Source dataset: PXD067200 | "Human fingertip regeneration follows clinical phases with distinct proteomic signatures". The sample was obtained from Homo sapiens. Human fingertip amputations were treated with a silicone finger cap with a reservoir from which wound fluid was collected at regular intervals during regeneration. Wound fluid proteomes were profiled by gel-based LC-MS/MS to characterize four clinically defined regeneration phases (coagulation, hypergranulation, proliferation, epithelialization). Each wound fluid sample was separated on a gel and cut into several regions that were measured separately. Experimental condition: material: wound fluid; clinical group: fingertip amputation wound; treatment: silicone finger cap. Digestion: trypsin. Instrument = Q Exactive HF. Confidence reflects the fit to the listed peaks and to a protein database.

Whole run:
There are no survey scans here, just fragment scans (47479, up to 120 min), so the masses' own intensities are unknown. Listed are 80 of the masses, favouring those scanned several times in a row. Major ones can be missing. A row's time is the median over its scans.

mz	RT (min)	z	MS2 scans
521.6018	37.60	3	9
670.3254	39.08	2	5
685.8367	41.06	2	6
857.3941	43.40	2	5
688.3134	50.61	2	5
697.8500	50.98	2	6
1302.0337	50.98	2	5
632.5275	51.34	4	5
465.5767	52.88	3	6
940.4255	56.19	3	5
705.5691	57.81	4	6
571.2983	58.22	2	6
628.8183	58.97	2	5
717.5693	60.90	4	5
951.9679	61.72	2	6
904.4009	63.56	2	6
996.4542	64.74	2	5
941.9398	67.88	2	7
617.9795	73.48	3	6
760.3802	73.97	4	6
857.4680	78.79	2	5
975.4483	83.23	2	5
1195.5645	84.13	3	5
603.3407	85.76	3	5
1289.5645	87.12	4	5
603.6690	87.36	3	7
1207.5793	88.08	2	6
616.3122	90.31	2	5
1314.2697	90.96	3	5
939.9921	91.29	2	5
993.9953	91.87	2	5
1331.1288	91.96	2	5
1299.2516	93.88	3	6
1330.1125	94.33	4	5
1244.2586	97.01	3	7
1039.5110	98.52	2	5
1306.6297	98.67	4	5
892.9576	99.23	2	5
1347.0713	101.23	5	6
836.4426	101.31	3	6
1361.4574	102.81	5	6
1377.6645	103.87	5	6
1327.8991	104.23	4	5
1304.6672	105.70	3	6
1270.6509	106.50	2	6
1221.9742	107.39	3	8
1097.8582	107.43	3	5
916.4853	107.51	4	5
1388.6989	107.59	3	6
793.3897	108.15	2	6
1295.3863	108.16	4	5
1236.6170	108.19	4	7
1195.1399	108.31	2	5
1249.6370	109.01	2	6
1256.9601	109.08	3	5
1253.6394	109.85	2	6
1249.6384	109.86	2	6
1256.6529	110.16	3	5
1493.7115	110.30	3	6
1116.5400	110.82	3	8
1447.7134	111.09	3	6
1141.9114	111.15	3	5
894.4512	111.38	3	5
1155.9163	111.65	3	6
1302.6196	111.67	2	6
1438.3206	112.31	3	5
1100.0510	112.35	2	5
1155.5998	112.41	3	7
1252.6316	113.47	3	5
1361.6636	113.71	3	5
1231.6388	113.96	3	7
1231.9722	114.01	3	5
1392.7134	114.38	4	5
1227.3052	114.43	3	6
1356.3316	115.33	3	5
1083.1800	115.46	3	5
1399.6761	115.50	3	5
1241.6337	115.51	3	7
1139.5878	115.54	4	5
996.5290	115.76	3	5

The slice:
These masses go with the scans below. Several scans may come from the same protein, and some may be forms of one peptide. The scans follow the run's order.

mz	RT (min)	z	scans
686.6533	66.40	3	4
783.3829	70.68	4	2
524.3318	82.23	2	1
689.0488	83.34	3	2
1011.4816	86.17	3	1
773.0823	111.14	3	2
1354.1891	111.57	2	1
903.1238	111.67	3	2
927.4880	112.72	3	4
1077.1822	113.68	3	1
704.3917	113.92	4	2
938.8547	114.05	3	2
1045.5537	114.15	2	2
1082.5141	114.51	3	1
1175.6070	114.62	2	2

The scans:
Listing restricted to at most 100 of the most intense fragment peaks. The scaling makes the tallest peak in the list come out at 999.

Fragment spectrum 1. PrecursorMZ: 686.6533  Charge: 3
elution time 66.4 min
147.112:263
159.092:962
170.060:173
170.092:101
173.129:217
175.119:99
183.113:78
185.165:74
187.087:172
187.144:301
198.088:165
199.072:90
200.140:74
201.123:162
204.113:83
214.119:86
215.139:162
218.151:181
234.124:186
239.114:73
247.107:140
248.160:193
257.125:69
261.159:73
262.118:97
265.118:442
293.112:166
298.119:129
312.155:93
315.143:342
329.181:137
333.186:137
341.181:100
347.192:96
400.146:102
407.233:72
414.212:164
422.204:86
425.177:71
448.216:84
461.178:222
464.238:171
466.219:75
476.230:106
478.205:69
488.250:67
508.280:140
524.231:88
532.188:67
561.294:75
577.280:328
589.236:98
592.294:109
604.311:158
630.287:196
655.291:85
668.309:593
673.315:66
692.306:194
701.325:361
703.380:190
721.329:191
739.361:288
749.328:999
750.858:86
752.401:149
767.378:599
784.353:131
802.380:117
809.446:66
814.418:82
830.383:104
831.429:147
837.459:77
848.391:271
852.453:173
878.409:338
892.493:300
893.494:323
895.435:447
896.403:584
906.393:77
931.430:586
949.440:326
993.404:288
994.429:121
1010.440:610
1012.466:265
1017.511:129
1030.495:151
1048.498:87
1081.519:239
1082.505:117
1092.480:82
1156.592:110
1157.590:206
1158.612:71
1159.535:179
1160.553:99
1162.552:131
Matched peaks:
y1 +K: 147.112
y2 +A: 218.151
y3 +E: 347.192
y4 +E: 476.230
y5 +T: 577.280
y6 +D: 692.306
y7 +G: 749.328
y8 +F: 896.403
y9 +N: 1010.440
b3 +LYH: 414.212
b5 +SE: 630.287
b6 +A: 701.325
b7 +F: 848.391
b8 +T: 949.440
b9 +V: 1048.498
b10 +N: 1162.552
y2-H2O: 200.140
y2-NH3: 201.123
y3-H2O: 329.181
y9-NH3: 993.404
y10-NH3: 1092.480
b7-H2O: 830.383
b8-H2O: 931.430
b8-H2O^2+: 466.219
b9-H2O: 1030.495
int HSEA: 425.177
Matches: {"LYHSEAFTVNFGDTEEAK": "99%"}
Protein: Alpha-1-antitrypsin (SERPINA1, P01009)

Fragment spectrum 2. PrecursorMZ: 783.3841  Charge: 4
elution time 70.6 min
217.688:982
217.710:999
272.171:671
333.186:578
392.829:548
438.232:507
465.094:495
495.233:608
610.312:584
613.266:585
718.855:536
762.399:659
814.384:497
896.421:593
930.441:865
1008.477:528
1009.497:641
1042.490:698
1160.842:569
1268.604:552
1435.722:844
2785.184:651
Matched peaks:
y8: 930.441
y13: 1435.722
b4: 495.233
b7 +PAV: 762.399
b9 +VM(+15.99): 1008.477
b16^2+: 896.421
Matches: {"DKNHPAVVM(+15.99)WSVANEPASHLESAGYYLK as its M+1 isotope": "55%"}
Protein: Beta-glucuronidase (GUSB, P08236), if the peptide is right

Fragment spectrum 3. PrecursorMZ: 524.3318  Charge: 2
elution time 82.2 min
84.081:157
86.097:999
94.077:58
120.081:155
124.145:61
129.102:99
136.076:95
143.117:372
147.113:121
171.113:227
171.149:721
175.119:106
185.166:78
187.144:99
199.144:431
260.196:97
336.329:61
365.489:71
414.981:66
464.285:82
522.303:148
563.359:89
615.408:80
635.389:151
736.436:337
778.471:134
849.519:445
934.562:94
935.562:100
Matched peaks:
y1 +R: 175.119
y4 +FSI: 522.303
y5 +L: 635.389
y6 +T: 736.436
y7 +I: 849.519
b2 +VV: 199.144
a2: 171.149
immonium L/I: 86.097
immonium F: 120.081
Matches: {"VVITLFSIR": "99%"}
Protein: Blood group Rh(D) polypeptide (RHD, Q02161) (or a close relative)

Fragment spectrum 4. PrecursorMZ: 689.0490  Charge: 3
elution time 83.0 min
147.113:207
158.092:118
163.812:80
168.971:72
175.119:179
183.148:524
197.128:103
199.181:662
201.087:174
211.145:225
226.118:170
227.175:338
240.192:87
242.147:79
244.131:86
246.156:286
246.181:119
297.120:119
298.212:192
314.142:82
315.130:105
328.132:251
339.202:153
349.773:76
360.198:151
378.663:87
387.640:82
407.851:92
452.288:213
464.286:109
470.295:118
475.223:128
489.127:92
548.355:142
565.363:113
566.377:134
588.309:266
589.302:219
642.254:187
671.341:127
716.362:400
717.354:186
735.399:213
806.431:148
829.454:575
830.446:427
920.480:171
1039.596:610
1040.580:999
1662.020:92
Matched peaks:
y1 +R: 175.119
y2 +A: 246.156
y3 +N: 360.198
y4 +D: 475.223
y5 +I: 588.309
y6 +Q: 716.362
y7 +L: 829.454
y9 +PI: 1039.596
b2 +II: 227.175
b3 +A: 298.212
b5 +AT: 470.295
y1-NH3: 158.092
b5-H2O: 452.288
a2: 199.181
int PI-CO: 183.148
int PI: 211.145
int QP: 226.118
int LQ: 242.147
int AAT: 244.131
int N(+0.98)AQ: 315.130
int QPI: 339.202
Matches: {"IIAATIEN(+0.98)AQPILQIDNAR": "70%", "IIAATIENAQ(+0.98)PILQIDNAR": "20%", "IIAATIENAQPILQ(+0.98)IDNAR": "5%"}
Positional isomers that this scan does not fully resolve.
Protein: Keratin, type I cytoskeletal 16 (KRT16, P08779) (or a close relative)

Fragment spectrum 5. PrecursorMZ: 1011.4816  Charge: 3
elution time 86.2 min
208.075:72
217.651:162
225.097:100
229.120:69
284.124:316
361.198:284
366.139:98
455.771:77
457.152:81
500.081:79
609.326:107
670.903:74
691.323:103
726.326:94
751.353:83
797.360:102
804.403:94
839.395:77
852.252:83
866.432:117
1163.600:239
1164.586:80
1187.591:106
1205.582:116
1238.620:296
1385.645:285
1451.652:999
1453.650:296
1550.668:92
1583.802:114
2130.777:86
Matched peaks:
y2 +WR: 361.198
y5 +SQD: 691.323
y6 +I: 804.403
y12: 1451.652
y12^2+: 726.326
b11: 1238.620
b12 +M(+15.99): 1385.645
int DI: 229.120
Matches: {"RPLWESGPTVDM(+15.99)PVPSSFNDISQDWR": "60%"}
Protein: Beta-glucuronidase (GUSB, P08236), if the peptide is right

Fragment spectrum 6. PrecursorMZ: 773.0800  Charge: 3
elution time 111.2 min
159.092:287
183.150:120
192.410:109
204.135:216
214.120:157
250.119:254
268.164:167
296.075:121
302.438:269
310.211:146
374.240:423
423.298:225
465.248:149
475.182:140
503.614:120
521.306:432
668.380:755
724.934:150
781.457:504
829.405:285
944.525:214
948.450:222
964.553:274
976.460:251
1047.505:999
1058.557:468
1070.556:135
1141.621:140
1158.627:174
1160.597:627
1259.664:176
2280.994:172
Matched peaks:
y2 +GK: 204.135
y3 +K(+42.01): 374.240
y4 +F: 521.306
y5 +F: 668.380
y6 +I: 781.457
y7 +Y: 944.525
y8 +N: 1058.557
b7: 829.405
b8 +F: 976.460
b9 +A: 1047.505
b10 +L: 1160.597
b11 +V: 1259.664
int VN: 214.120
int FFK(+42.01): 465.248
Matches: {"ELDRDTVFALVNYIFFK(+42.01)GK": "90%"}
Protein: Alpha-1-antitrypsin (SERPINA1, P01009)

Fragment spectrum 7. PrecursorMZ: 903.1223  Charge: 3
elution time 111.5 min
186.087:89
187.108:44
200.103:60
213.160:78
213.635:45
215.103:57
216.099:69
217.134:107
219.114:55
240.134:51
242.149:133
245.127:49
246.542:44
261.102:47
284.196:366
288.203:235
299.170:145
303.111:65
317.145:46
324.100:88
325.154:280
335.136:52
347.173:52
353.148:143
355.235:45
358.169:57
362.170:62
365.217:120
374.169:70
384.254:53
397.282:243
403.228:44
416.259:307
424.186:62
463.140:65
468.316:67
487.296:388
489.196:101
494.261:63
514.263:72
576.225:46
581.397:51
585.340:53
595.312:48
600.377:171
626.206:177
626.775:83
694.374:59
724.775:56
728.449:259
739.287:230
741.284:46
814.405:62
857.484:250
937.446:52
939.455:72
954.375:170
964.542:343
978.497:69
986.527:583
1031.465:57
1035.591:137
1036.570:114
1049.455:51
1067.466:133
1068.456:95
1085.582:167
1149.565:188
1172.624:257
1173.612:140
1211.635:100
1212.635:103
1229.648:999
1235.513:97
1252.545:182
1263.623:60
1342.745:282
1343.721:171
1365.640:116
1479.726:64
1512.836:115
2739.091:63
Matched peaks: no assignments
Matches: no peptide assigned

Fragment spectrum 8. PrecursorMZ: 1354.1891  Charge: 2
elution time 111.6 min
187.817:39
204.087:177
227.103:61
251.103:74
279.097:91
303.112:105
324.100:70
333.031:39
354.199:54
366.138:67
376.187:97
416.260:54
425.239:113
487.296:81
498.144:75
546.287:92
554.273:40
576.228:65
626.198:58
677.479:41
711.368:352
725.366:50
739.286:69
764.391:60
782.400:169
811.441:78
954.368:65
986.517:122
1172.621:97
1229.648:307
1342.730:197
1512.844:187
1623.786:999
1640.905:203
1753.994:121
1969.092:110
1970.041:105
Matched peaks:
y3 +QLR: 416.260
y4 +A: 487.296
y8: 986.517
y10 +SV: 1172.621
y11 +G: 1229.648
y12 +I: 1342.730
y14 +GL: 1512.844
y15 +Q: 1640.905
y16 +I: 1753.994
y18 +SQ: 1969.092
b3 +(+43.01)-YC(+57.02)M: 498.144
b4 +Q: 626.198
b5 +L: 739.286
b7 +SQ: 954.368
Matches: {"(+43.01)-YC(+57.02)MQLSQIQGLIGSVEEQLAQLR": "75%"}
Protein: Keratin, type I cytoskeletal 16 (KRT16, P08779) (or a close relative), if the peptide is right

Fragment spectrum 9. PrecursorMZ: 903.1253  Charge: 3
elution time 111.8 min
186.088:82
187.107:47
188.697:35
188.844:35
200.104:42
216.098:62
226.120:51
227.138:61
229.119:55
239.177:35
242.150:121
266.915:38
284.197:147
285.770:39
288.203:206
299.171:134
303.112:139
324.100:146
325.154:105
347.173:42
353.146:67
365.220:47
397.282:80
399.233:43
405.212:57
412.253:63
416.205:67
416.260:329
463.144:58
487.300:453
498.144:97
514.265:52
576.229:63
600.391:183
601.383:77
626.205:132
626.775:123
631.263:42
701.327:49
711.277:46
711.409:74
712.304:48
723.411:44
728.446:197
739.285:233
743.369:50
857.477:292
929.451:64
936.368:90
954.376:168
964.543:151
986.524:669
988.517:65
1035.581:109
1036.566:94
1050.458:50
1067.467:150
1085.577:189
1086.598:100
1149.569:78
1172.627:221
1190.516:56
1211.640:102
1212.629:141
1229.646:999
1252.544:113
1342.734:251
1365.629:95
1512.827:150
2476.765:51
Matched peaks:
y2 +LR: 288.203
y3 +Q: 416.260
y4 +A: 487.300
y5 +L: 600.391
y6 +Q: 728.446
y7 +E: 857.477
y8 +E: 986.524
y9 +V: 1085.577
y10 +S: 1172.627
y11 +G: 1229.646
y12 +I: 1342.734
y14 +GL: 1512.827
b3 +(+43.01)-YC(+57.02)M: 498.144
b4 +Q: 626.205
b5 +L: 739.285
b7 +SQ: 954.376
b8 +I: 1067.467
b10 +QG: 1252.544
b11 +L: 1365.629
y3-NH3: 399.233
y6-NH3: 711.409
y11-H2O: 1211.640
y11-NH3: 1212.629
b7-H2O: 936.368
int QG: 186.088
int SV: 187.107
int AQ: 200.104
int SQ: 216.098
int VE: 229.119
int QL: 242.150
int GLI: 284.197
int IQG: 299.171
int IQGL: 412.253
Matches: {"(+43.01)-YC(+57.02)MQLSQIQGLIGSVEEQLAQLR": "55%"}
Protein: Keratin, type I cytoskeletal 16 (KRT16, P08779) (or a close relative), if the peptide is right

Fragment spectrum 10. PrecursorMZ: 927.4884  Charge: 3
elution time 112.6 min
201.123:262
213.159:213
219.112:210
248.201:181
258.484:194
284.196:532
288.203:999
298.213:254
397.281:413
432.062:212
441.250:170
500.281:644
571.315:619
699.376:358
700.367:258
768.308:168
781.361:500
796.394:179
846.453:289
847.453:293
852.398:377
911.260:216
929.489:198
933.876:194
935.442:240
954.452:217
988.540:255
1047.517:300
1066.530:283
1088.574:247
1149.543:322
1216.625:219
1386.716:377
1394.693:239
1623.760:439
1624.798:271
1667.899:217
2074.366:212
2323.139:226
Matched peaks:
y2 +LR: 288.203
y4 +PD: 500.281
y5 +A: 571.315
y6 +Q: 699.376
y7 +F: 846.453
y9 +EL: 1088.574
y10 +Q: 1216.625
y12 +GL: 1386.716
b6: 781.361
b7 +A: 852.398
b9 +TL: 1066.530
b12 +SQL: 1394.693
b8-H2O: 935.442
int LS: 201.123
int LV: 213.159
int LVA: 284.196
y7 isotope: 847.453
Matches: {"H(+57.02)QMDLVATLSQLGLQELFQAPDLR": "20%", "(+57.02)-HQMDLVATLSQLGLQELFQAPDLR": "10%", "HQM(+57.02)DLVATLSQLGLQELFQAPDLR": "5%"}
Positional isomers that this scan does not fully resolve.
Protein: Alpha-2-antiplasmin (SERPINF2, P08697), if the peptide is right

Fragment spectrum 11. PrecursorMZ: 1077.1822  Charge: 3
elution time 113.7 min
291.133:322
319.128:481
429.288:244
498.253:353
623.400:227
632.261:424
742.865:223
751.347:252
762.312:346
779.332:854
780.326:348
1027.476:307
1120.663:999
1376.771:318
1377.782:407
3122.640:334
Matched peaks:
y4: 498.253
y10: 1120.663
y13 +GQA: 1376.771
b2 +(+26.02)-EY: 319.128
b5 +ANQ: 632.261
b6 +F: 779.332
b6-NH3: 762.312
a2: 291.133
y13 isotope: 1377.782
Matches: {"(+26.02)-EYANQFMWEYSTNYGQAPLSLLVSYTK": "40%"}
Protein: Vitamin D-binding protein (GC, P02774), if the peptide is right

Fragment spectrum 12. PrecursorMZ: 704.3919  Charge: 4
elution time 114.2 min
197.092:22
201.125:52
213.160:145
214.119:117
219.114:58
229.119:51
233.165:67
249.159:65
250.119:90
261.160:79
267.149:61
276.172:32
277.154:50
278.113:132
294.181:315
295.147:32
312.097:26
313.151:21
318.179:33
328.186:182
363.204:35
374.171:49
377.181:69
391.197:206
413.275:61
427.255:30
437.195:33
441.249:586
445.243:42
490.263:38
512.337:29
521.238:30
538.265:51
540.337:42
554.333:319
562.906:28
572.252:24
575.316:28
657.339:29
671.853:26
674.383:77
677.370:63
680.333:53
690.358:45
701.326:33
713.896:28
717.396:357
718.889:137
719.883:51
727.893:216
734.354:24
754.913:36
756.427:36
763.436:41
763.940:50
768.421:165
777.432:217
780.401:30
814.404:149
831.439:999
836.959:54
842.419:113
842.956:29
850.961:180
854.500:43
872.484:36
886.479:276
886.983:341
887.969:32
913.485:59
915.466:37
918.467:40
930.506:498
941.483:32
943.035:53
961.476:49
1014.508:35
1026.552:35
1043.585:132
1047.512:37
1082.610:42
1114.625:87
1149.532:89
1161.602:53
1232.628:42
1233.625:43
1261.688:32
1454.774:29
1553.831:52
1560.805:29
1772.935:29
Matched peaks:
y2 +FK: 294.181
y3 +F: 441.249
y4 +I: 554.333
y5 +Y: 717.396
y6 +N: 831.439
y7 +V: 930.506
y8 +L: 1043.585
y9 +A: 1114.625
y10 +F: 1261.688
b2 +IV: 213.160
b3 +D: 328.186
b5 +LV: 540.337
b7 +K(+57.02)E: 854.500
b9 +LD: 1082.610
b11^2+ +RD: 677.370
b12 +T: 1454.774
b12^2+: 727.893
b13 +V: 1553.831
b13^2+: 777.432
b14^2+ +F: 850.961
b15^2+ +A: 886.479
b16^2+ +L: 943.035
y2-H2O: 276.172
y2-NH3: 277.154
y6-NH3: 814.404
y7-NH3: 913.485
y8-NH3: 1026.552
y13-NH3^2+: 780.401
b12-H2O^2+: 718.889
b13-H2O^2+: 768.421
int TV: 201.125
int VN: 214.119
int FA: 219.114
int DL: 229.119
int IF-CO: 233.165
int NY-CO: 250.119
int IF: 261.160
int NY: 278.113
int VFA: 318.179
int VNY: 377.181
int NYI: 391.197
int VDLV: 427.255
int LVNY: 490.263
int NYIF: 538.265
b15^2+ isotope: 886.983
Matches: {"IVDLVK(+57.02)ELDRDTVFALVNYIFFK": "50%", "IVDLVKE(+57.02)LDRDTVFALVNYIFFK": "20%"}
Positional isomers that this scan does not fully resolve.
Protein: Alpha-1-antitrypsin (SERPINA1, P01009), if the peptide is right

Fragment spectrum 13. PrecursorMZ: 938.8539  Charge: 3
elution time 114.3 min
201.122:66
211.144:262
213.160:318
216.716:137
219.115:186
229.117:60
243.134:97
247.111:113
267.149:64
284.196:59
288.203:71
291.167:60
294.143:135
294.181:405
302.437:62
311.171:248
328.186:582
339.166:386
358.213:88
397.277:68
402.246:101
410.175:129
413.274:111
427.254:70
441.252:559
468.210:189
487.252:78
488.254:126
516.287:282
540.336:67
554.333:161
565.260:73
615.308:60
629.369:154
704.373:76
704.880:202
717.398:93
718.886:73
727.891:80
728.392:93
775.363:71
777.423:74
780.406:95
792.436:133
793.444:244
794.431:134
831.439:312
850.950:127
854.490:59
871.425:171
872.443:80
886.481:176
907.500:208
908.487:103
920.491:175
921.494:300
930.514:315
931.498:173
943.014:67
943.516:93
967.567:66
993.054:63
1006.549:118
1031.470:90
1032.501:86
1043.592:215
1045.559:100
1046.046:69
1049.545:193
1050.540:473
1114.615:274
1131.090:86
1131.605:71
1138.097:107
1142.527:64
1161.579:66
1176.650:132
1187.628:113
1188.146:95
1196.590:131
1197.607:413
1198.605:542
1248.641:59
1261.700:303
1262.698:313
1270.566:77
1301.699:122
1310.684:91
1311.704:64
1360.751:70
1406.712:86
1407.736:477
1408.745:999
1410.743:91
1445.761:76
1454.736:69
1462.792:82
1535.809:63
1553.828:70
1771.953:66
Matched peaks:
y2 +FK: 294.181
y3 +F: 441.252
y4 +I: 554.333
y5 +Y: 717.398
y6 +N: 831.439
y7 +V: 930.514
y8 +L: 1043.592
y9 +A: 1114.615
y10 +F: 1261.700
y11 +V: 1360.751
y17^2+: 1045.559
y18^2+ +K(+57.02): 1138.097
y19^2+ +V: 1187.628
y21^2+ +DL: 1301.699
b2 +IV: 213.160
b3 +D: 328.186
b5 +LV: 540.336
b7 +K(+57.02)E: 854.490
b8 +L: 967.567
b12^2+: 727.891
b13 +V: 1553.828
b13^2+: 777.423
b14^2+ +F: 850.950
b15 +A: 1771.953
b15^2+: 886.481
b16^2+ +L: 943.014
b19^2+ +VNY: 1131.090
y13-NH3^2+: 780.406
b12-H2O^2+: 718.886
int ALV: 284.196
int VDLV: 427.254
b12^2+ isotope: 728.392
b16^2+ isotope: 943.516
y10 isotope: 1262.698
Matches: {"IVDLVK(+57.02)ELDRDTVFALVNYIFFK": "75%", "IVDLVKE(+57.02)LDRDTVFALVNYIFFK": "10%"}
Positional isomers that this scan does not fully resolve.
Protein: Alpha-1-antitrypsin (SERPINA1, P01009)

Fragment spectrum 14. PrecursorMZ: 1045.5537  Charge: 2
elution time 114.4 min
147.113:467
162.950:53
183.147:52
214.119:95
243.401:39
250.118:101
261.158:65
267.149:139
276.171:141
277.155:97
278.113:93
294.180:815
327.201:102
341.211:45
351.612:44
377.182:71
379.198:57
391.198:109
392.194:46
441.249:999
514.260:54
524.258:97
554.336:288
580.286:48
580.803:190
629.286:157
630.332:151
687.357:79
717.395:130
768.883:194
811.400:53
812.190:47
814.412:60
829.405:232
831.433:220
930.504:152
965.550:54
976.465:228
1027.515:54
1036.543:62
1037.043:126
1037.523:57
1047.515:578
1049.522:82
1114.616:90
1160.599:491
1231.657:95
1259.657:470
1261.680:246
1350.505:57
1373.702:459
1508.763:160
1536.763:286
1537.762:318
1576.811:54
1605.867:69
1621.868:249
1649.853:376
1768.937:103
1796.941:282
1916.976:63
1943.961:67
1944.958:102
Against scan 6, the neutral mass is about 227.13 Da lighter. The peaks in common include that scan's b7, b8, b9, b10 and b11. Moved by the same mass: scan 6's y3 to 147.113 (y1 here), y4 to 294.180 (y2 here), y5 to 441.249 (y3 here), y6 to 554.336 (y4 here), y7 to 717.395 (y5 here).
Matched peaks:
y1 +K: 147.113
y2 +F: 294.180
y3 +F: 441.249
y4 +I: 554.336
y5 +Y: 717.395
y6 +N: 831.433
y7 +V: 930.504
y9 +AL: 1114.616
y10 +F: 1261.680
y13 +DTV: 1576.811
b4: 514.260
b5 +D: 629.286
b7 +TV: 829.405
b8 +F: 976.465
b9 +A: 1047.515
b9^2+: 524.258
b10 +L: 1160.599
b10^2+: 580.803
b11 +V: 1259.657
b11^2+: 630.332
b12 +N: 1373.702
b12^2+: 687.357
b13 +Y: 1536.763
b13^2+: 768.883
b14 +I: 1649.853
b15 +F: 1796.941
b16 +F: 1943.961
y2-H2O: 276.171
y2-NH3: 277.155
y6-NH3: 814.412
b7-H2O: 811.400
a11: 1231.657
a13: 1508.763
prec-H2O^2+: 1036.543
prec-NH3^2+: 1037.043
int VN: 214.119
int NY-CO: 250.118
int IF: 261.158
int NY: 278.113
int LVN: 327.201
int VNY: 377.182
int NYI: 391.198
b13 isotope: 1537.762
b16 isotope: 1944.958
Matches: {"ELDRDTVFALVNYIFFK": "99%"}
Protein: Alpha-1-antitrypsin (SERPINA1, P01009)

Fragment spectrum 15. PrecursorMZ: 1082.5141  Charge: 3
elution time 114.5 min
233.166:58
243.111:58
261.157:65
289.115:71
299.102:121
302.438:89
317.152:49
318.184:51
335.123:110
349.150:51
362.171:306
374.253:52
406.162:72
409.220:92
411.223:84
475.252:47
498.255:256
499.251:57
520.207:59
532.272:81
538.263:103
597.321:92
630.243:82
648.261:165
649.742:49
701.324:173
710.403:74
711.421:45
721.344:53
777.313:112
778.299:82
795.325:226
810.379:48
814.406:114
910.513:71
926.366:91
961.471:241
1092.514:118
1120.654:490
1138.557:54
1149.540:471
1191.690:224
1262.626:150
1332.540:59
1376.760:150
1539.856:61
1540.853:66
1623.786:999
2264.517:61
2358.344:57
Matched peaks:
y3 +YTK: 411.223
y4 +S: 498.255
y5 +V: 597.321
y6 +L: 710.403
y8 +SL: 910.513
y10 +PL: 1120.654
y11 +A: 1191.690
y13 +GQ: 1376.760
y14 +Y: 1539.856
b2 +(+42.01)-EY: 335.123
b3 +A: 406.162
b4 +N: 520.207
b5 +Q: 648.261
b6 +F: 795.325
b7 +M: 926.366
b5-H2O: 630.243
b6-H2O: 777.313
b6-NH3: 778.299
int YAN: 349.150
y14 isotope: 1540.853
Matches: {"(+42.01)-EYANQFMWEYSTNYGQAPLSLLVSYTK": "90%"}
Protein: Vitamin D-binding protein (GC, P02774)

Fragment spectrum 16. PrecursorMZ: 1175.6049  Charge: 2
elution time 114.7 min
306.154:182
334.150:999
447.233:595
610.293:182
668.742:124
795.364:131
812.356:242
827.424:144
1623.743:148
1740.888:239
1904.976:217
Matched peaks:
y6: 827.424
y15: 1740.888
b3 +VN(-17.03)H: 334.150
b4 +L: 447.233
b5 +Y: 610.293
b7 +SD: 812.356
a3: 306.154
Matches: {"VN(-17.03)HLYSDLSDALVIFQLYEK": "40%"}
Protein: Plastin-2 (LCP1, P13796), if the peptide is right

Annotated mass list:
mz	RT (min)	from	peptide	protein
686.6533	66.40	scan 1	LYHSEAFTVNFGDTEEAK	SERPINA1
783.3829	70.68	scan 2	DKNHPAVVM(+15.99)WSVANEPASHLESAGYYLK as its M+1 isotope (uncertain)	GUSB, if the peptide is right
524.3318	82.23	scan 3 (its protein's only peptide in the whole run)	VVITLFSIR	RHD (or a close relative) (rests on one peptide)
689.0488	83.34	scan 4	IIAATIEN(+0.98)AQPILQIDNAR (site uncertain)	KRT16 (or a close relative)
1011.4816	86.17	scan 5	RPLWESGPTVDM(+15.99)PVPSSFNDISQDWR (uncertain)	GUSB, if the peptide is right
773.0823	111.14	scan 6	ELDRDTVFALVNYIFFK(+42.01)GK	SERPINA1
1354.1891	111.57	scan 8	(+43.01)-YC(+57.02)MQLSQIQGLIGSVEEQLAQLR (uncertain)	KRT16 (or a close relative), if the peptide is right
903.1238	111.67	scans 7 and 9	(+43.01)-YC(+57.02)MQLSQIQGLIGSVEEQLAQLR (uncertain)	KRT16 (or a close relative), if the peptide is right
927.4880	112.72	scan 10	H(+57.02)QMDLVATLSQLGLQELFQAPDLR (only a guess)	SERPINF2, if the peptide is right
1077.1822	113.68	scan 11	(+26.02)-EYANQFMWEYSTNYGQAPLSLLVSYTK (only a guess)	GC, if the peptide is right
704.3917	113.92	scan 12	IVDLVK(+57.02)ELDRDTVFALVNYIFFK (uncertain)	SERPINA1, if the peptide is right
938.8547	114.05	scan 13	IVDLVK(+57.02)ELDRDTVFALVNYIFFK (site uncertain)	SERPINA1
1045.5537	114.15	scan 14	ELDRDTVFALVNYIFFK	SERPINA1
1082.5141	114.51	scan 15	(+42.01)-EYANQFMWEYSTNYGQAPLSLLVSYTK	GC
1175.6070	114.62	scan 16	VN(-17.03)HLYSDLSDALVIFQLYEK (only a guess)	LCP1, if the peptide is right

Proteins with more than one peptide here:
- Scans 1, 6, 13 and 14: 4 peptides of Alpha-1-antitrypsin (SERPINA1, P01009). These scans cover residues 161-178 and 193-217 of its 418 residues. Scan 12 may belong here too.